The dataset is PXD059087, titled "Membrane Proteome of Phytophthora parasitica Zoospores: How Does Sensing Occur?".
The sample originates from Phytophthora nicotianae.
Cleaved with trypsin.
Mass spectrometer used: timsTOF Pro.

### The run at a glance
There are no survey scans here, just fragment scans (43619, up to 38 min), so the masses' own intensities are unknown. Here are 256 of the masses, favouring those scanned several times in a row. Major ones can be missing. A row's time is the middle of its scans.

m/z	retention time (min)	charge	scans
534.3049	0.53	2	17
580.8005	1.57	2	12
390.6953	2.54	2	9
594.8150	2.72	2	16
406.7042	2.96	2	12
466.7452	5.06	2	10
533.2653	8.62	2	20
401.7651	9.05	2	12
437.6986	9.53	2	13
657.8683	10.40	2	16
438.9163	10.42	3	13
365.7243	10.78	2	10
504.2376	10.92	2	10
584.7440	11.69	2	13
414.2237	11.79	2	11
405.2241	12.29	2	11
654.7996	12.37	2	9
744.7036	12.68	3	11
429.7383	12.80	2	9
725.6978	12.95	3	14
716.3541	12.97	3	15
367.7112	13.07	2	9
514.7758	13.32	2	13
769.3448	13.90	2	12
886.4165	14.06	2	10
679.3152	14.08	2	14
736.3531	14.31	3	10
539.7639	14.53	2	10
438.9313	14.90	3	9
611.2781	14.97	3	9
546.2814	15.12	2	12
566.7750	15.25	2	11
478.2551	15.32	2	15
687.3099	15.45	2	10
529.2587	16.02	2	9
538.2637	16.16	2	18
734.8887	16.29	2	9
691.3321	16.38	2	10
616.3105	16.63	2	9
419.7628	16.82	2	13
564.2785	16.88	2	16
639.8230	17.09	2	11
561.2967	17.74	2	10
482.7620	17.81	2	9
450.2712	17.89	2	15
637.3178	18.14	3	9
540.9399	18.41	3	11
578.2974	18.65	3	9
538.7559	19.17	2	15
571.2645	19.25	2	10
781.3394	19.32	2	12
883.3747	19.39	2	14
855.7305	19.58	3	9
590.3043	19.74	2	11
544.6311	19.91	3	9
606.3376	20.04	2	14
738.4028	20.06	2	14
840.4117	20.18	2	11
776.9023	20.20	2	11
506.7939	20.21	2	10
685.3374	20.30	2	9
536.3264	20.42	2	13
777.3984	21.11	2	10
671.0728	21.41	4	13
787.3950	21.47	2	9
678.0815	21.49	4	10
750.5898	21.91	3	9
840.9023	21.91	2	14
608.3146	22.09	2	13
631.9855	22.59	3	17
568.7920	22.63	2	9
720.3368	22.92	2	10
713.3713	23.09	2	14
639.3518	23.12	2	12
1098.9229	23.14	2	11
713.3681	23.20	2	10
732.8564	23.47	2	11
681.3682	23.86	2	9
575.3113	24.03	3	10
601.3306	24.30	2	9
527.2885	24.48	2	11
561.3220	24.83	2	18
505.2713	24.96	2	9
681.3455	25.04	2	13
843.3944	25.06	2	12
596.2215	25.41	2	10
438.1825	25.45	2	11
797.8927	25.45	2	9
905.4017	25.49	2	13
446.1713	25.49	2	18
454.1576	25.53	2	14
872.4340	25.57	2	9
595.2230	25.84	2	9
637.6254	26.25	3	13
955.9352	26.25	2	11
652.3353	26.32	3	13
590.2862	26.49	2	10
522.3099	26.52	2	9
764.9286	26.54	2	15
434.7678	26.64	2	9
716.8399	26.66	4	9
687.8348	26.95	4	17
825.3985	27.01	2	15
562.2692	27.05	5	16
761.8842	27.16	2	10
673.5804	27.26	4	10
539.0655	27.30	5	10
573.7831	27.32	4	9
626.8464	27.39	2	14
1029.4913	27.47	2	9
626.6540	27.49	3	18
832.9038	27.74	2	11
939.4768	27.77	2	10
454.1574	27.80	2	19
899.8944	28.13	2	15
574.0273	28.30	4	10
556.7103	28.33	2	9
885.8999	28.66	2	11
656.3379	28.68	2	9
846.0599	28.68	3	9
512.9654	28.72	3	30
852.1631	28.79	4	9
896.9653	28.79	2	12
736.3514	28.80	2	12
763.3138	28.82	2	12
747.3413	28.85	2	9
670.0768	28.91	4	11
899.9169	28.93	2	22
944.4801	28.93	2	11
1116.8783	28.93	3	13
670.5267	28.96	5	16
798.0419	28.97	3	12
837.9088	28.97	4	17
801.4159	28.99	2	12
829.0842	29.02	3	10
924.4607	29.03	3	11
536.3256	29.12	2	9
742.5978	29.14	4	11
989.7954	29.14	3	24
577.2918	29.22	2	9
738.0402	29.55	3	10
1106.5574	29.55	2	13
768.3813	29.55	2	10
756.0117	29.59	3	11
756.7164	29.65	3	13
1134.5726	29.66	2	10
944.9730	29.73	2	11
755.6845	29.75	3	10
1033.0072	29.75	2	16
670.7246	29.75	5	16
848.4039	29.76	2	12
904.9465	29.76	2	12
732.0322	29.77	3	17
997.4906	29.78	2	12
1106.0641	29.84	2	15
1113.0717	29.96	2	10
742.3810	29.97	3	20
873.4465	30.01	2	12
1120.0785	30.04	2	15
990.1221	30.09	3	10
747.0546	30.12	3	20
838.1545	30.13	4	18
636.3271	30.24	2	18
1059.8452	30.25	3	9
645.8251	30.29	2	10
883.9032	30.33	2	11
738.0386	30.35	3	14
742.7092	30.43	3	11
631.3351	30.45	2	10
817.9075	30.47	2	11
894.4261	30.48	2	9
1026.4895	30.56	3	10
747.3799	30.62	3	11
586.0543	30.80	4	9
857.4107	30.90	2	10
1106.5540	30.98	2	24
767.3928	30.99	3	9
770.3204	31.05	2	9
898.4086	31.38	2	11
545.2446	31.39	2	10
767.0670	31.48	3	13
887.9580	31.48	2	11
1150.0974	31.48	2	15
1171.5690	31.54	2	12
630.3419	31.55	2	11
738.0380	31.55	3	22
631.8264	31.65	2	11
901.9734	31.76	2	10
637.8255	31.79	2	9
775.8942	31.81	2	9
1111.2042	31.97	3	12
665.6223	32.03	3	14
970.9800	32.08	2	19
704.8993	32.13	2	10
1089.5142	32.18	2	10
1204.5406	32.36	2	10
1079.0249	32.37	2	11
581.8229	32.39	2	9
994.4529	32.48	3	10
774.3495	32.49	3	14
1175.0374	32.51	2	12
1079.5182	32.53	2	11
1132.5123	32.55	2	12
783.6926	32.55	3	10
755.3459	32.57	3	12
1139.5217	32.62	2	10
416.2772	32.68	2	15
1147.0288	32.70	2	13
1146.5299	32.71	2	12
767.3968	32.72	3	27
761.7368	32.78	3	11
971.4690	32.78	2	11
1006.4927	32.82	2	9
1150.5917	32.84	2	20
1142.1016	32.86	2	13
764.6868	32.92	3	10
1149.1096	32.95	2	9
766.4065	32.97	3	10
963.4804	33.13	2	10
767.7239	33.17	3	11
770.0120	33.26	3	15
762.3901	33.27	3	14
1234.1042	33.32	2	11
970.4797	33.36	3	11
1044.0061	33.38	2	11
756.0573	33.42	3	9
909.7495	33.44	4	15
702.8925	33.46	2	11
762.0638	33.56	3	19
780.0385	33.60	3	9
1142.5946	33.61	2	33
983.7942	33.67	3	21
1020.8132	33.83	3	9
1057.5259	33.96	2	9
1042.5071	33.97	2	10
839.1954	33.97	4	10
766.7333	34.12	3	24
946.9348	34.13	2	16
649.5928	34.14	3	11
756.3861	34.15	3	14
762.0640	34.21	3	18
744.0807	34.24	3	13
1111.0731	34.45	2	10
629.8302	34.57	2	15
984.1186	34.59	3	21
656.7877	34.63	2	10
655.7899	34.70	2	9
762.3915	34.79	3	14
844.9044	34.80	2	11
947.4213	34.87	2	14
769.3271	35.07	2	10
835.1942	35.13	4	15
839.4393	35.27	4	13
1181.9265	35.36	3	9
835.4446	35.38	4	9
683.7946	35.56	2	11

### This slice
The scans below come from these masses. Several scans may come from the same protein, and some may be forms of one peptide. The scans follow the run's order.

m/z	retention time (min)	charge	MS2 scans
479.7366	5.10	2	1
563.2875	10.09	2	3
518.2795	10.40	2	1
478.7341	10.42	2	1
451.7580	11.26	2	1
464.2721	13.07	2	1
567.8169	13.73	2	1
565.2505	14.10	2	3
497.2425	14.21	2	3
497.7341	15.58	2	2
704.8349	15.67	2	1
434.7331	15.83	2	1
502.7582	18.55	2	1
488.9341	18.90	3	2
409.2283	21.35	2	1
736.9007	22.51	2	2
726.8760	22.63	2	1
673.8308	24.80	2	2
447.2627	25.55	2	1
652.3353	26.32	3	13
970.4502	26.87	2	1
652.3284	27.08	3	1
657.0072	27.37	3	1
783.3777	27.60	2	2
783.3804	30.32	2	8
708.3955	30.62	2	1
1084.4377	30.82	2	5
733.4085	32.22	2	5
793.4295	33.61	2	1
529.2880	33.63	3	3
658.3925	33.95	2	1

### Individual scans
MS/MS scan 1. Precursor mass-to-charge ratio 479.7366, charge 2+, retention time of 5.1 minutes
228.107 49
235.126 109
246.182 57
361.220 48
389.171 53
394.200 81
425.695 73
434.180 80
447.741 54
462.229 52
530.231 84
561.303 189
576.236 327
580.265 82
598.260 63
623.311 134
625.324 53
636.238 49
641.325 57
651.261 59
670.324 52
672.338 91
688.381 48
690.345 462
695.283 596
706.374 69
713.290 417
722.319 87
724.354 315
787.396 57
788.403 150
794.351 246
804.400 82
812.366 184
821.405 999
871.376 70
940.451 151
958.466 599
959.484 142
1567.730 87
Possible sequences:
1. HPTFDDVK (0.99)
Protein: NADH-ubiquinone oxidoreductase 21kDa subunit N-terminal domain-containing protein (L915_18232, W2I2T4)
Fragment annotation: 246.182 is y2, 623.311 is y5, 724.354 is y6, 821.405 is y7, 598.260 is b5, 713.290 is b6, 812.366 is b7, 695.283 is b6-H2O, 794.351 is b7-H2O, 958.466 is precursor, 576.236 is internal-PTFDD

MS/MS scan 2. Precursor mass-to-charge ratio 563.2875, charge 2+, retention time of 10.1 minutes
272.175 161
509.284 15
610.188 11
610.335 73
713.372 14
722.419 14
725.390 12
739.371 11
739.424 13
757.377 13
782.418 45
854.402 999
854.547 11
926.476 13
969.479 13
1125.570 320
Possible sequences:
1. [Acetyl]-SDAAPVRDPR (0.90)
Protein: NADH-ubiquinone oxidoreductase 21kDa subunit N-terminal domain-containing protein (L915_18232, W2I2T4)
Fragment annotation: 272.175 is y2, 739.424 is y6, 739.371 is b7, 854.402 is b8, 1125.570 is precursor

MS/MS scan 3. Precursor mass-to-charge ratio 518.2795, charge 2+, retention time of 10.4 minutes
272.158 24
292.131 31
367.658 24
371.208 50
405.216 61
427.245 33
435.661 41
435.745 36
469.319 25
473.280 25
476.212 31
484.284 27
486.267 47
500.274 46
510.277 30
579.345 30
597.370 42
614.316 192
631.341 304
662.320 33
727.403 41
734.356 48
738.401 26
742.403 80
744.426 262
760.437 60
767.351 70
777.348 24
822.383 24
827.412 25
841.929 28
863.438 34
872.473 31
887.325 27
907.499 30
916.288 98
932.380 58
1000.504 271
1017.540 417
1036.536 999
Possible sequences:
1. QYIINKQE (0.95)
Protein: NADH-ubiquinone oxidoreductase 21kDa subunit N-terminal domain-containing protein (L915_18232, W2I2T4)
Fragment annotation: 631.341 is y5, 744.426 is y6, 907.499 is y7, 292.131 is b2, 405.216 is b3, 760.437 is b6, 614.316 is y5-NH3, 727.403 is y6-NH3, 435.745 is b7-H2O^2, 371.208 is internal-NKQ, 469.319 is internal-IINK

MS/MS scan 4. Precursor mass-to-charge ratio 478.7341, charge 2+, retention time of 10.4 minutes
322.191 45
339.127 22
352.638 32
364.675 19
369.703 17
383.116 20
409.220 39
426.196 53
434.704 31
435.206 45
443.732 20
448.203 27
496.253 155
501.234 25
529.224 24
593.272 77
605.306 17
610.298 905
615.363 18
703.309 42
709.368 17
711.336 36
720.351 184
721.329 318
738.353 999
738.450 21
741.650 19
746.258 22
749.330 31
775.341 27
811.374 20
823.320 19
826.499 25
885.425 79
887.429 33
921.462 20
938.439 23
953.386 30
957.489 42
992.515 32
Possible sequences:
1. AFQNSSFR (0.99)
Protein: NADH-ubiquinone oxidoreductase 21kDa subunit N-terminal domain-containing protein (L915_18232, W2I2T4)
Fragment annotation: 322.191 is y2, 409.220 is y3, 496.253 is y4, 610.298 is y5, 738.353 is y6, 885.425 is y7, 593.272 is y5-NH3, 720.351 is y6-H2O, 721.329 is y6-NH3, 434.704 is y7-NH3^2

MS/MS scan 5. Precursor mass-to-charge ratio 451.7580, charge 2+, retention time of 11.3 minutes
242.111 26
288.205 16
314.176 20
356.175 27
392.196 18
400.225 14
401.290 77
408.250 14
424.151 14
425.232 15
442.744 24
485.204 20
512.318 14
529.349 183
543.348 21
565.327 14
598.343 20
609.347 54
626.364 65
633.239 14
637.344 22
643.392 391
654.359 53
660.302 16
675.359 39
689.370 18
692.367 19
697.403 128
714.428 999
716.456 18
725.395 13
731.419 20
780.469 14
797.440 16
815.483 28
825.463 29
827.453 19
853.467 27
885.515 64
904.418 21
Possible sequences:
1. STANQLLR (0.99)
Protein: Penicillin acylase (AM587_10006783, A0A0W8C2H7)
Fragment annotation: 288.205 is y2, 401.290 is y3, 529.349 is y4, 643.392 is y5, 714.428 is y6, 815.483 is y7, 512.318 is y4-NH3, 626.364 is y5-NH3, 697.403 is y6-NH3, 485.204 is b5-NH3

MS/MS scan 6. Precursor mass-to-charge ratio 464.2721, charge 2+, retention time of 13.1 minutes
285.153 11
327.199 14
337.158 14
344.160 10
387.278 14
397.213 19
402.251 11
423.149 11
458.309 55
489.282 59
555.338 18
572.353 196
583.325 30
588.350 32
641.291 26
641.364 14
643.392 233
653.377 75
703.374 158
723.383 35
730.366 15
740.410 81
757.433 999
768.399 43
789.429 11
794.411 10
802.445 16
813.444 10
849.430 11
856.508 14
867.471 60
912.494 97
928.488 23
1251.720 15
Possible sequences:
1. AVNANALVR (0.99)
Protein: CCT-theta (L914_18331, W2FXR2)
Fragment annotation: 387.278 is y3, 458.309 is y4, 572.353 is y5, 643.392 is y6, 757.433 is y7, 856.508 is y8, 285.153 is b3, 740.410 is y7-NH3

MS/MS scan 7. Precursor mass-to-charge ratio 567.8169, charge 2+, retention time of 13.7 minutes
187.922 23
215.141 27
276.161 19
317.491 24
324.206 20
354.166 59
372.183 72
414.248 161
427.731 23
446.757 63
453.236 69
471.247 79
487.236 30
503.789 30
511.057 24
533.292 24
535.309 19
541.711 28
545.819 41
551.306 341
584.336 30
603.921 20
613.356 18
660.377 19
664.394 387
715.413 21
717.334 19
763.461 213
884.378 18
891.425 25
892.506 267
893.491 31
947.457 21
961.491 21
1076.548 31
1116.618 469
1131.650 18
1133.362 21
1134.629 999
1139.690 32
Possible sequences:
1. ELEVIHPAAR (0.99)
Protein: CCT-theta (L914_18331, W2FXR2)
Fragment annotation: 414.248 is y4, 551.306 is y5, 276.161 is y5^2, 664.394 is y6, 763.461 is y7, 892.506 is y8, 446.757 is y8^2, 372.183 is b3, 471.247 is b4, 584.336 is b5, 354.166 is b3-H2O, 453.236 is b4-H2O, 215.141 is a2, 1134.629 is precursor

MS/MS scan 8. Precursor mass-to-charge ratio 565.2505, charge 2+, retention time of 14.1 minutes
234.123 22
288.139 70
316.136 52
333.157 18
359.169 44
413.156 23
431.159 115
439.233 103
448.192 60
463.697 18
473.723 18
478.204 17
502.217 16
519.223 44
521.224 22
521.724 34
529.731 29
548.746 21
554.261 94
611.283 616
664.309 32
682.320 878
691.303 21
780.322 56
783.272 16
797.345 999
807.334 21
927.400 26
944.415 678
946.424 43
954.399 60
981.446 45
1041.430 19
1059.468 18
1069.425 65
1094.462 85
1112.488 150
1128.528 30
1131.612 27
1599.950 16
Possible sequences:
1. ANFDAGDYTR (0.99)
Protein: NADH-ubiquinone oxidoreductase 21kDa subunit N-terminal domain-containing protein (L915_18232, W2I2T4)
Fragment annotation: 439.233 is y3, 554.261 is y4, 611.283 is y5, 682.320 is y6, 797.345 is y7, 944.415 is y8, 529.731 is y9^2, 333.157 is b3, 519.223 is b5, 664.309 is y6-H2O, 780.322 is y7-NH3, 1041.430 is y9-NH3, 521.224 is y9-NH3^2, 431.159 is b4-NH3

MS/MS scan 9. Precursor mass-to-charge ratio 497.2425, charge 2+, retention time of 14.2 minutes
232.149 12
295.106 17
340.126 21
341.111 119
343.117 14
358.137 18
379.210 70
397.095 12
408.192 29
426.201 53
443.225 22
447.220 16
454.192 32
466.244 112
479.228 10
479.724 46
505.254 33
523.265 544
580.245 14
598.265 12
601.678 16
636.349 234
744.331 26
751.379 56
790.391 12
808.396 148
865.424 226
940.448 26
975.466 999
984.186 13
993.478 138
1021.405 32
Possible sequences:
1. QGGDLGSFGR (0.99)
Protein: Peptidyl-prolyl cis-trans isomerase (L914_10461, W2N6T0)
Fragment annotation: 379.210 is y3, 466.244 is y4, 523.265 is y5, 636.349 is y6, 751.379 is y7, 808.396 is y8, 865.424 is y9, 358.137 is b4, 505.254 is y5-H2O, 790.391 is y8-H2O, 340.126 is b4-H2O, 341.111 is b4-NH3, 454.192 is b5-NH3, 744.331 is b8-H2O, 993.478 is precursor

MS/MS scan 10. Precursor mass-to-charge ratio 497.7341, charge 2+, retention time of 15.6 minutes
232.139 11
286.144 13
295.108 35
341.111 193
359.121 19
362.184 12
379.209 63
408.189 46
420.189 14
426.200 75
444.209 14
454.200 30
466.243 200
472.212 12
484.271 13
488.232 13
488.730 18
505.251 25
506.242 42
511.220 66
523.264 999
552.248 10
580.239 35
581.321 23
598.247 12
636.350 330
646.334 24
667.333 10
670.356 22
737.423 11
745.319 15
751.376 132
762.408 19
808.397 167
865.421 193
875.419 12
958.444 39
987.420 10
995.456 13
Compared with scan 9, this peptide measures about 0.98 Da heavier. Recurring here: that scan's y3, y4, y5, y6, y7, y8 and y9. Shifted by that mass: scan 9's b4 to 359.121.
Possible sequences:
1. Q[Deamidated]GGDLGSFGR (0.99)
Protein: Peptidyl-prolyl cis-trans isomerase (L914_10461, W2N6T0)
Fragment annotation: 232.139 is y2, 379.209 is y3, 466.243 is y4, 523.264 is y5, 636.350 is y6, 751.376 is y7, 808.397 is y8, 865.421 is y9, 359.121 is b4, 362.184 is y3-NH3, 505.251 is y5-H2O, 506.242 is y5-NH3, 341.111 is b4-H2O, 454.200 is b5-H2O, 511.220 is b6-H2O, 598.247 is b7-H2O, 745.319 is b8-H2O, 488.730 is precursor-H2O^2

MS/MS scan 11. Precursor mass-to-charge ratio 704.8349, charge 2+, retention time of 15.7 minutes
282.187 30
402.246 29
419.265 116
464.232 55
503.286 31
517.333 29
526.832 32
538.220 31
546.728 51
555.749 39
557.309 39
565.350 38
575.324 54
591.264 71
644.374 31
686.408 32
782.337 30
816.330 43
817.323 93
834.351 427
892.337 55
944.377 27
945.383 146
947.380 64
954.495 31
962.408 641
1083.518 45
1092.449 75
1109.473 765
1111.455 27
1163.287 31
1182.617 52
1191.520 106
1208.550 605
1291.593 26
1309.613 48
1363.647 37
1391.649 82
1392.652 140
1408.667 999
Possible sequences:
1. VTVFQQDEEDAK (0.99)
Protein: CCT-theta (L914_18331, W2FXR2)
Fragment annotation: 591.264 is y5, 834.351 is y7, 962.408 is y8, 1109.473 is y9, 1208.550 is y10, 575.324 is b5, 1191.520 is b10, 816.330 is y7-H2O, 817.323 is y7-NH3, 945.383 is y8-NH3, 1092.449 is y9-NH3, 546.728 is y9-NH3^2, 1291.593 is y11-H2O, 557.309 is b5-H2O, 1408.667 is precursor

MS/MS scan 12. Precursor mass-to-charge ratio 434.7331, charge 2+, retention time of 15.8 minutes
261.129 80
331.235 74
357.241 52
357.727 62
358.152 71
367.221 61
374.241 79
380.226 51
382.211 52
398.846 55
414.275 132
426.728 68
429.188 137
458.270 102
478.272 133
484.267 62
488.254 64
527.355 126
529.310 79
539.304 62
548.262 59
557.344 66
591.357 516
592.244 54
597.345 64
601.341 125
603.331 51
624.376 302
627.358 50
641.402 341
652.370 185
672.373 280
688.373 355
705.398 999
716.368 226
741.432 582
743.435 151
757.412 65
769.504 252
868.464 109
Possible sequences:
1. YNLM[Oxidation]AIK (0.95)
Protein: CCT-theta (L914_18331, W2FXR2)
Fragment annotation: 331.235 is y3, 478.272 is y4, 591.357 is y5, 705.398 is y6, 527.355 is y5-CH4SO, 641.402 is y6-CH4SO, 688.373 is y6-NH3, 592.244 is b5-NH3, 868.464 is precursor

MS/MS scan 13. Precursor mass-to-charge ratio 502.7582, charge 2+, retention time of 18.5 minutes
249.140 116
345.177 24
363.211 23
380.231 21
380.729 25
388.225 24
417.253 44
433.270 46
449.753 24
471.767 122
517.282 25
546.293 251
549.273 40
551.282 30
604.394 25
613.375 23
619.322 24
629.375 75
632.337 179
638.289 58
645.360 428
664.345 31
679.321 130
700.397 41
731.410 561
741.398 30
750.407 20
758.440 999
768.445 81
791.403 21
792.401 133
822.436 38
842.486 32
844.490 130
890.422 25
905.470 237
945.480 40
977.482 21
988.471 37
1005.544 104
Possible sequences: none found

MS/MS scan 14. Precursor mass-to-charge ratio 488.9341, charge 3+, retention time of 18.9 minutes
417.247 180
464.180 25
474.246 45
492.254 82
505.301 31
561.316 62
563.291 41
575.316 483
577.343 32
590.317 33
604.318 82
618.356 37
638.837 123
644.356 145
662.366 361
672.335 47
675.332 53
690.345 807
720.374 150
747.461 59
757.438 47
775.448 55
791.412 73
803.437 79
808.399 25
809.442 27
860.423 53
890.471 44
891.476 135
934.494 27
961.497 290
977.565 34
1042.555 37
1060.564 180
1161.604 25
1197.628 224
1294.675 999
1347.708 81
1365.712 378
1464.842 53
Possible sequences: not identified

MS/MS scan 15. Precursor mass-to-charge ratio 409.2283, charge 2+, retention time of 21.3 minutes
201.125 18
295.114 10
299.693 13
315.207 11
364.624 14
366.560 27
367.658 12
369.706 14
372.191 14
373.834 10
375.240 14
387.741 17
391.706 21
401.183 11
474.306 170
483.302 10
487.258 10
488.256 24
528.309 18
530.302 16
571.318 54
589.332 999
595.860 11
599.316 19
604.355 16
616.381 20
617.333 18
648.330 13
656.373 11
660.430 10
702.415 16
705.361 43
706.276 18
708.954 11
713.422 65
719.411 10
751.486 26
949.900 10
Possible sequences:
1. DIDVSLR (0.75)
Protein: Exocyst subunit Exo70 family protein (L914_07157, W2NI23), if the peptide is right
Fragment annotation: 375.240 is y3, 474.306 is y4, 589.332 is y5, 702.415 is y6, 571.318 is y5-H2O, 201.125 is a2

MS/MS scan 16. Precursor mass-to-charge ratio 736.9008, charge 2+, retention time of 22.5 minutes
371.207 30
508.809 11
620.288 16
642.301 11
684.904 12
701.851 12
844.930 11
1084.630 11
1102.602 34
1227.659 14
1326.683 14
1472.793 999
Possible sequences:
1. RVDPDANAAGLFVK (0.60)
Protein: Pentacotripeptide-repeat region of PRORP domain-containing protein (AM587_10016617, W2HAM1), if the peptide is right
Fragment annotation: 1102.602 is y11, 371.207 is b3, 1326.683 is b13, 1472.793 is precursor

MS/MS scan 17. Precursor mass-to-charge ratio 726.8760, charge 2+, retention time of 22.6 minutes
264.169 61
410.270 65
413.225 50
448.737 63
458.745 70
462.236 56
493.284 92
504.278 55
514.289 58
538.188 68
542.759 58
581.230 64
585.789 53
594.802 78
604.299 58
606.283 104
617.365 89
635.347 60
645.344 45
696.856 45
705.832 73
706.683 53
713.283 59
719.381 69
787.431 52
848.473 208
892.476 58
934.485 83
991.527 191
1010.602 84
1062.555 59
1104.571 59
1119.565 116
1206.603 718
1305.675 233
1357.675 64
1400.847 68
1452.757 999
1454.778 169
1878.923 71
Possible sequences:
1. FVSGAGSTEIELSR (0.99)
Protein: CCT-theta (L914_18331, W2FXR2)
Fragment annotation: 504.278 is y4, 617.365 is y5, 934.485 is y8, 1062.555 is y10, 1119.565 is y11, 1206.603 is y12, 1305.675 is y13, 462.236 is b5, 606.283 is b7, 458.745 is y8-H2O^2, 594.802 is y12-H2O^2

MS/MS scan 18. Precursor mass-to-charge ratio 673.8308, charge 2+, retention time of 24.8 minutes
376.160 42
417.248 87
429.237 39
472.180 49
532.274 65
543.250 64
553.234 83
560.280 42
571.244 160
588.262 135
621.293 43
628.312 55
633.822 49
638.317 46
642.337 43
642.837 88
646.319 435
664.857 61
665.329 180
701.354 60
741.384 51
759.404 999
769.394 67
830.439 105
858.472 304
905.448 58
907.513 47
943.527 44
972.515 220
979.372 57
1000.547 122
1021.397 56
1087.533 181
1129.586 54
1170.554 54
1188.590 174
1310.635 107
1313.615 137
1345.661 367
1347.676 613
Possible sequences:
1. ASTDNVLNDIER (0.99)
Protein: CCT-theta (L914_18331, W2FXR2)
Fragment annotation: 417.248 is y3, 532.274 is y4, 646.319 is y5, 759.404 is y6, 858.472 is y7, 972.515 is y8, 1087.533 is y9, 1188.590 is y10, 638.317 is y11^2, 588.262 is b6, 701.354 is b7, 628.312 is y5-H2O, 571.244 is b6-NH3

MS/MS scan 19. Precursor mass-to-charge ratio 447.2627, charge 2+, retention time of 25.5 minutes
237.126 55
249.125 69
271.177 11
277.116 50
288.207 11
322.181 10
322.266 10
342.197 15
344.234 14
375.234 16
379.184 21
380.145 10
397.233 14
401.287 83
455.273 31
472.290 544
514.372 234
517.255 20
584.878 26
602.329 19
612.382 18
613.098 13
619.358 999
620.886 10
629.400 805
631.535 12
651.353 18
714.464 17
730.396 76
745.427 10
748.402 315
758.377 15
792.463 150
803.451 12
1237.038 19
Possible sequences:
1. TYDILIR (0.99)
Protein: Pentacotripeptide-repeat region of PRORP domain-containing protein (AM587_10016617, W2HAM1)
Fragment annotation: 288.207 is y2, 401.287 is y3, 514.372 is y4, 629.400 is y5, 792.463 is y6, 380.145 is b3, 271.177 is y2-NH3, 237.126 is a2
Another precursor seems to contribute: FEFPVTR, 2+, precursor 448.24. Ions: 375.234 is y3, 472.290 is y4, 619.358 is y5, 748.402 is y6

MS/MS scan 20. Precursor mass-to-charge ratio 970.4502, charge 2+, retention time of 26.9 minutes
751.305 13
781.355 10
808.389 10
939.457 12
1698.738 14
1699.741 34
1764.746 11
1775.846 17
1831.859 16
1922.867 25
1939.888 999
Possible sequences:
1. LGAPTPDEM[Oxidation]GFC[Carbamidomethyl]DSVTVK (0.60)
Protein: CCT-theta (L914_18331, W2FXR2), if the peptide is right
Fragment annotation: 808.389 is y7, 1698.738 is y15, 1939.888 is precursor

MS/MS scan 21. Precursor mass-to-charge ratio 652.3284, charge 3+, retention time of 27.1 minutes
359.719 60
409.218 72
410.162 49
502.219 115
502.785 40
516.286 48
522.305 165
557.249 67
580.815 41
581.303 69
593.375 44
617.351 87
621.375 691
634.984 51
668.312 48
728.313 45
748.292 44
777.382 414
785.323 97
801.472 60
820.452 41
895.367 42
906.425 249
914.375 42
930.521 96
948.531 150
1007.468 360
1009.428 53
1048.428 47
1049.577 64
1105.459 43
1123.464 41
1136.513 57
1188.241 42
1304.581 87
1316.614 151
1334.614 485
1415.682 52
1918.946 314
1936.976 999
Possible sequences:
1. ASHILVPTETEC[Carbamidomethyl]DEILK (0.99)
Protein: Peptidyl-prolyl cis-trans isomerase (L914_10461, W2N6T0)
Fragment annotation: 617.351 is y5, 777.382 is y6, 906.425 is y7, 1007.468 is y8, 1136.513 is y9, 1334.614 is y11, 409.218 is b4, 522.305 is b5, 621.375 is b6, 359.719 is b7^2, 948.531 is b9, 1049.577 is b10, 1316.614 is y11-H2O, 1415.682 is y12-H2O, 801.472 is b8-H2O, 930.521 is b9-H2O, 516.286 is b10-H2O^2, 593.375 is a6

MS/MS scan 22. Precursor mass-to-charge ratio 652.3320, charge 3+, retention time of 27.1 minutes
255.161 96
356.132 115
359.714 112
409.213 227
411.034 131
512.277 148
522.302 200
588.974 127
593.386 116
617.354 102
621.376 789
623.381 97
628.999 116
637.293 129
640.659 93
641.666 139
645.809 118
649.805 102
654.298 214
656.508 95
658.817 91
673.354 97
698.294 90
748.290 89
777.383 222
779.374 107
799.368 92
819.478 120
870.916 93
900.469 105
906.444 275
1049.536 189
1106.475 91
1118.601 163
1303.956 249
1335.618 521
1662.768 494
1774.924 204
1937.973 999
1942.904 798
The same precursor as scan 21 and at about the same time. Shared peaks include scan 21's b4, b5, b6, b7^2, y5 and y6.
Possible sequences:
1. ASHILVPTETEC[Carbamidomethyl]DEILK (0.90)
Protein: Peptidyl-prolyl cis-trans isomerase (L914_10461, W2N6T0)
Fragment annotation: 617.354 is y5, 777.383 is y6, 409.213 is b4, 522.302 is b5, 621.376 is b6, 359.714 is b7^2, 819.478 is b8, 658.817 is y11-H2O^2

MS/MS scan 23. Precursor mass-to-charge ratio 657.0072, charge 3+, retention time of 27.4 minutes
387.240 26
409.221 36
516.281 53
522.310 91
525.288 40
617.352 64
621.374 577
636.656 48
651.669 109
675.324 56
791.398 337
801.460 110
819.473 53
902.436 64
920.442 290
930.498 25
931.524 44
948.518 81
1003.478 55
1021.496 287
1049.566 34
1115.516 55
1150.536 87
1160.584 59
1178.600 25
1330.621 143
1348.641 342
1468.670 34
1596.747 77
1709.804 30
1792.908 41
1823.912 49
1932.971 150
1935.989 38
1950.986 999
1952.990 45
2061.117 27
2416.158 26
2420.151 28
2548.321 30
Relative to scan 22, the neutral mass is about 14.03 Da heavier. The peaks in common include that scan's b4, b5, b6, b8 and y5. Moved by the same mass: that scan's y6 to 791.398.
Possible sequences:
1. ASHILVPTETEC[Propionamide]DEILK (0.90)
Protein: Peptidyl-prolyl cis-trans isomerase (L914_10461, W2N6T0)
Fragment annotation: 617.352 is y5, 791.398 is y6, 920.442 is y7, 1021.496 is y8, 1150.536 is y9, 1348.641 is y11, 409.221 is b4, 522.310 is b5, 621.374 is b6, 819.473 is b8, 948.518 is b9, 1049.566 is b10, 525.288 is b10^2, 1178.600 is b11, 1596.747 is b14, 1709.804 is b15, 902.436 is y7-H2O, 1003.478 is y8-H2O, 1330.621 is y11-H2O, 1792.908 is y15-H2O, 801.460 is b8-H2O, 930.498 is b9-H2O, 516.281 is b10-H2O^2, 1160.584 is b11-H2O

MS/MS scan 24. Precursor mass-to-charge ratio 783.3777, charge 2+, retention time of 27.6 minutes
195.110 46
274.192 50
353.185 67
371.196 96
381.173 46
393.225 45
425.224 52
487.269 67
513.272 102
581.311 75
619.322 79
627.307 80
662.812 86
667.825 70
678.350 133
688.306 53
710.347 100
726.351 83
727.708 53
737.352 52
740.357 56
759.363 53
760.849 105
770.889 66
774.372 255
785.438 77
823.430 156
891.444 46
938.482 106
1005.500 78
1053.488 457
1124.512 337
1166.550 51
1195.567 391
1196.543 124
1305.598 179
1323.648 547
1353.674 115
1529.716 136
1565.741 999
Possible sequences:
1. ELQAADDLESTFAR (0.99)
Protein: Peptidyl-prolyl cis-trans isomerase (L914_10461, W2N6T0)
Fragment annotation: 393.225 is y3, 581.311 is y5, 710.347 is y6, 823.430 is y7, 1053.488 is y9, 1124.512 is y10, 1195.567 is y11, 371.196 is b3, 513.272 is b5, 1305.598 is y12-H2O, 353.185 is b3-H2O, 774.372 is precursor-H2O^2, 1565.741 is precursor

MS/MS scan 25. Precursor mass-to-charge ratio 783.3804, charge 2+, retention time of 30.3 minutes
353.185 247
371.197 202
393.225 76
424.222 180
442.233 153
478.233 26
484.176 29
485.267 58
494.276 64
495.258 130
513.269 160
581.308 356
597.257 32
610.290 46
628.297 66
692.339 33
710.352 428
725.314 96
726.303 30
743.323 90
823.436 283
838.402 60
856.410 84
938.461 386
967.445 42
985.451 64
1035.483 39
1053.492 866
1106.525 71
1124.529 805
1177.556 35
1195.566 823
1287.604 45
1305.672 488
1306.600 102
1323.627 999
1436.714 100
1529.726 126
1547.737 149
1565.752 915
Same precursor as scan 24, but 3 min later. Shared peaks include that scan's b5, y3, y5, y6, y7, y9, y10 and y11.
Possible sequences:
1. ELQAADDLESTFAR (0.99)
Protein: Peptidyl-prolyl cis-trans isomerase (L914_10461, W2N6T0)
Fragment annotation: 393.225 is y3, 494.276 is y4, 581.308 is y5, 710.352 is y6, 823.436 is y7, 938.461 is y8, 1053.492 is y9, 1124.529 is y10, 1195.566 is y11, 1323.627 is y12, 1436.714 is y13, 371.197 is b3, 442.233 is b4, 513.269 is b5, 628.297 is b6, 743.323 is b7, 856.410 is b8, 985.451 is b9, 692.339 is y6-H2O, 1035.483 is y9-H2O, 1106.525 is y10-H2O, 1177.556 is y11-H2O, 1306.600 is y12-NH3, 353.185 is b3-H2O, 424.222 is b4-H2O, 495.258 is b5-H2O, 610.290 is b6-H2O, 725.314 is b7-H2O, 726.303 is b7-NH3, 838.402 is b8-H2O, 967.445 is b9-H2O, 1565.752 is precursor

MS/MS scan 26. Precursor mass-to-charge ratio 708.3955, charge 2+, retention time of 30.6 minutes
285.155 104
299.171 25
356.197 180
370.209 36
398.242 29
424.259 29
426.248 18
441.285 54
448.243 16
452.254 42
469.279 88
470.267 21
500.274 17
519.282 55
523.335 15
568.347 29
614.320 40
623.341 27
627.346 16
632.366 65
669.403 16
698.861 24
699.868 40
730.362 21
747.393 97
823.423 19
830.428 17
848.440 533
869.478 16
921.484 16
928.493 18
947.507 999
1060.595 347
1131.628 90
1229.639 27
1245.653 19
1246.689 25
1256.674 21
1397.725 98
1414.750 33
Possible sequences:
1. AVNAIVTDLAETAK (0.99)
Protein: Exocyst subunit Exo70 family protein (L914_07157, W2NI23)
Fragment annotation: 448.243 is y4, 519.282 is y5, 632.366 is y6, 747.393 is y7, 848.440 is y8, 947.507 is y9, 1060.595 is y10, 1131.628 is y11, 623.341 is y12^2, 285.155 is b3, 356.197 is b4, 469.279 is b5, 568.347 is b6, 669.403 is b7, 730.362 is y7-NH3, 830.428 is y8-H2O, 452.254 is b5-NH3, 441.285 is a5, 299.171 is internal-NAI, 398.242 is internal-VNAI

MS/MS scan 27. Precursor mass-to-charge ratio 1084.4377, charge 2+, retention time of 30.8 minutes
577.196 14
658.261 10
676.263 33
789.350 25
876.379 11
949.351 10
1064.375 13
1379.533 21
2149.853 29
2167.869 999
Possible sequences:
1. SGMGDEVLSDLDDDDADQDR (0.90)
Protein: Peptidyl-prolyl cis-trans isomerase (L914_10461, W2N6T0)
Fragment annotation: 949.351 is y8, 1064.375 is y9, 1379.533 is y12, 577.196 is b6, 676.263 is b7, 789.350 is b8, 876.379 is b9, 658.261 is b7-H2O, 2167.869 is precursor

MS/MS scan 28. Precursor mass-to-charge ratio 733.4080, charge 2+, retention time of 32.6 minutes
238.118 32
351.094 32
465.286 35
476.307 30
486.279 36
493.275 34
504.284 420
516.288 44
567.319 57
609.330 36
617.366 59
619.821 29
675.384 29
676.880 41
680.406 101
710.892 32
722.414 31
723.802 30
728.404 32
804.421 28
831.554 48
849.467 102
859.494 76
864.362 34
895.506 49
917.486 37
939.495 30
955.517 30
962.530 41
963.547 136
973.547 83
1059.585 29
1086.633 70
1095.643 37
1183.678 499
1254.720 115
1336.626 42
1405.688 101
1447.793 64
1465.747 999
Possible sequences: unassigned

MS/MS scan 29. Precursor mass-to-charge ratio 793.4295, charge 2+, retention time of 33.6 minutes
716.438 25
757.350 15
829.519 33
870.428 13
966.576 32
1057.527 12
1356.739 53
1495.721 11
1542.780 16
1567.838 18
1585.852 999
Possible sequences:
1. TQFGWHLVLITDR (0.90)
Protein: Peptidyl-prolyl cis-trans isomerase (L914_10461, W2N6T0)
Fragment annotation: 716.438 is y6, 829.519 is y7, 966.576 is y8, 1356.739 is y11, 757.350 is b6, 870.428 is b7, 1585.852 is precursor

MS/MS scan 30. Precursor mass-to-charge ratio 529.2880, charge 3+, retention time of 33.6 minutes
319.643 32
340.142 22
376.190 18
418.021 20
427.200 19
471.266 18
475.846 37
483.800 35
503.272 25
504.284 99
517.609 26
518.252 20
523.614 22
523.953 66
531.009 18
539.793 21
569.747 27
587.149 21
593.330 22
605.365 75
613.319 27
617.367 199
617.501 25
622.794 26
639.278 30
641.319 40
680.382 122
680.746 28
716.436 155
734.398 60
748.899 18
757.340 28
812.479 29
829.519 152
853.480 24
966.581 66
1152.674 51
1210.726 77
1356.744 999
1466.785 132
Same neutral mass as scan 29, in a different charge state and at about the same time. Shared peaks include scan 29's b6, y6, y7, y8 and y11.
Possible sequences:
1. TQFGWHLVLITDR (0.99)
Protein: Peptidyl-prolyl cis-trans isomerase (L914_10461, W2N6T0)
Fragment annotation: 504.284 is y4, 617.367 is y5, 716.436 is y6, 829.519 is y7, 966.581 is y8, 483.800 is y8^2, 1152.674 is y9, 1356.744 is y11, 757.340 is b6, 812.479 is y7-NH3, 1466.785 is y12-H2O, 734.398 is y12-NH3^2, 427.200 is b7-NH3^2, 523.614 is precursor-NH3^3

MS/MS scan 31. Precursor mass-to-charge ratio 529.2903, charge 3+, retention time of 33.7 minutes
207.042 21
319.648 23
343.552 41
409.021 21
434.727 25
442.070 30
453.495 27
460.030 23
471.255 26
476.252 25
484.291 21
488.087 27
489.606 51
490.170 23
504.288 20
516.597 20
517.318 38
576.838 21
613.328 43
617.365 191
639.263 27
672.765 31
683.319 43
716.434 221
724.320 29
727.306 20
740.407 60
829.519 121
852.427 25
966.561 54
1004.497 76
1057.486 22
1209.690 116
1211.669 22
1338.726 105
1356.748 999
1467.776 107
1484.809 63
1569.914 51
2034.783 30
The same neutral mass as scan 29, at another charge and at about the same time. The peaks in common include scan 29's y6, y7 and y11.
Possible sequences:
1. TQFGWHLVLITDR (0.99)
Protein: Peptidyl-prolyl cis-trans isomerase (L914_10461, W2N6T0)
Fragment annotation: 617.365 is y5, 716.434 is y6, 829.519 is y7, 576.838 is y9^2, 1209.690 is y10, 1356.748 is y11, 1484.809 is y12, 1467.776 is y12-NH3, 852.427 is b7-H2O, 476.252 is b8-H2O^2

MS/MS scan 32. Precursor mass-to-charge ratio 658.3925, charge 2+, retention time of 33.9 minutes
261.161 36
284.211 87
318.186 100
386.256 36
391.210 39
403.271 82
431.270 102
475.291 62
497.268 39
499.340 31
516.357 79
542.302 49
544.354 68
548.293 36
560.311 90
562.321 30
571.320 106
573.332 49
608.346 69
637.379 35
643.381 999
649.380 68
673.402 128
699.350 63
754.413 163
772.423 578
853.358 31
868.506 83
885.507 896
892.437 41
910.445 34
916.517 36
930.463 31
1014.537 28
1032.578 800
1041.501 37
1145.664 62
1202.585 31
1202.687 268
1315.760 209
Possible sequences:
1. IGLFLEPATLNK (0.99)
Protein: Pentacotripeptide-repeat region of PRORP domain-containing protein (AM587_10016617, W2HAM1)
Fragment annotation: 261.161 is y2, 475.291 is y4, 643.381 is y6, 772.423 is y7, 885.507 is y8, 1032.578 is y9, 1145.664 is y10, 573.332 is y10^2, 1202.687 is y11, 431.270 is b4, 544.354 is b5, 673.402 is b6, 754.413 is y7-H2O, 403.271 is a4, 516.357 is a5, 649.380 is precursor-H2O^2, 318.186 is internal-GLF

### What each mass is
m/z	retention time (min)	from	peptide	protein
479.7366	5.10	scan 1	HPTFDDVK	NADH-ubiquinone oxidoreductase 21kDa subunit N-terminal domain-containing protein (W2I2T4)
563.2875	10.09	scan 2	[Acetyl]-SDAAPVRDPR	NADH-ubiquinone oxidoreductase 21kDa subunit N-terminal domain-containing protein (W2I2T4)
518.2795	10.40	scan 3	QYIINKQE	NADH-ubiquinone oxidoreductase 21kDa subunit N-terminal domain-containing protein (W2I2T4)
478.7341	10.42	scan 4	AFQNSSFR	NADH-ubiquinone oxidoreductase 21kDa subunit N-terminal domain-containing protein (W2I2T4)
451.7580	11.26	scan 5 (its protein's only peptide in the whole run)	STANQLLR	Penicillin acylase (A0A0W8C2H7) (rests on one peptide)
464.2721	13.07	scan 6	AVNANALVR	CCT-theta (W2FXR2)
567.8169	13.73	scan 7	ELEVIHPAAR	CCT-theta (W2FXR2)
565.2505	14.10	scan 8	ANFDAGDYTR	NADH-ubiquinone oxidoreductase 21kDa subunit N-terminal domain-containing protein (W2I2T4)
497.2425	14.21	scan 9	QGGDLGSFGR	Peptidyl-prolyl cis-trans isomerase (W2N6T0)
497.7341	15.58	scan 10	Q[Deamidated]GGDLGSFGR	Peptidyl-prolyl cis-trans isomerase (W2N6T0)
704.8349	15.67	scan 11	VTVFQQDEEDAK	CCT-theta (W2FXR2)
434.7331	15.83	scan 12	YNLM[Oxidation]AIK	CCT-theta (W2FXR2)
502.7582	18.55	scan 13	unassigned	-
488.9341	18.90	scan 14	unassigned	-
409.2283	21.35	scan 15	DIDVSLR (uncertain)	Exocyst subunit Exo70 family protein (W2NI23), if the peptide is right
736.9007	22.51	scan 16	RVDPDANAAGLFVK (uncertain)	Pentacotripeptide-repeat region of PRORP domain-containing protein (W2HAM1), if the peptide is right
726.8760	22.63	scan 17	FVSGAGSTEIELSR	CCT-theta (W2FXR2)
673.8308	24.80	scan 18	ASTDNVLNDIER	CCT-theta (W2FXR2)
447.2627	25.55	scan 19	TYDILIR	Pentacotripeptide-repeat region of PRORP domain-containing protein (W2HAM1)
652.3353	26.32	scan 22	ASHILVPTETEC[Carbamidomethyl]DEILK	Peptidyl-prolyl cis-trans isomerase (W2N6T0)
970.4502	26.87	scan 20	LGAPTPDEM[Oxidation]GFC[Carbamidomethyl]DSVTVK (uncertain)	CCT-theta (W2FXR2), if the peptide is right
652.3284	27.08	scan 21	ASHILVPTETEC[Carbamidomethyl]DEILK	Peptidyl-prolyl cis-trans isomerase (W2N6T0)
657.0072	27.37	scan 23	ASHILVPTETEC[Propionamide]DEILK	Peptidyl-prolyl cis-trans isomerase (W2N6T0)
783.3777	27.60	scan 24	ELQAADDLESTFAR	Peptidyl-prolyl cis-trans isomerase (W2N6T0)
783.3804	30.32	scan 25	ELQAADDLESTFAR	Peptidyl-prolyl cis-trans isomerase (W2N6T0)
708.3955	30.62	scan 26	AVNAIVTDLAETAK	Exocyst subunit Exo70 family protein (W2NI23)
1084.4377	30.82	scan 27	SGMGDEVLSDLDDDDADQDR	Peptidyl-prolyl cis-trans isomerase (W2N6T0)
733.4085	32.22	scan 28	unassigned	-
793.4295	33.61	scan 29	TQFGWHLVLITDR	Peptidyl-prolyl cis-trans isomerase (W2N6T0)
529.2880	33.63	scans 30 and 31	TQFGWHLVLITDR	Peptidyl-prolyl cis-trans isomerase (W2N6T0)
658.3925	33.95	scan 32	IGLFLEPATLNK	Pentacotripeptide-repeat region of PRORP domain-containing protein (W2HAM1)

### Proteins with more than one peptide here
- Scans 1, 2, 3, 4 and 8: 5 peptides of NADH-ubiquinone oxidoreductase 21kDa subunit N-terminal domain-containing protein (L915_18232, W2I2T4). These scans cover residues 2-11, 21-38, 81-88 and 101-108 of its 108 residues.
- Scans 6, 7, 11, 12, 17 and 18: 6 peptides of CCT-theta (L914_18331, W2FXR2). These scans cover residues 96-105, 332-338, 351-359, 384-395, 403-414 and 432-445 of its 564 residues. Scan 20 may belong here too.
- Scans 9, 10, 21, 22, 23, 24, 25, 27, 29, 30 and 31: 5 peptides of Peptidyl-prolyl cis-trans isomerase (L914_10461, W2N6T0). These scans cover residues 38-68, 81-90 and 114-146 of its 148 residues.
- Scans 19 and 32: 2 peptides of Pentacotripeptide-repeat region of PRORP domain-containing protein (AM587_10016617, W2HAM1). These scans cover residues 125-136 and 169-175 of its 243 residues. Scan 16 may belong here too.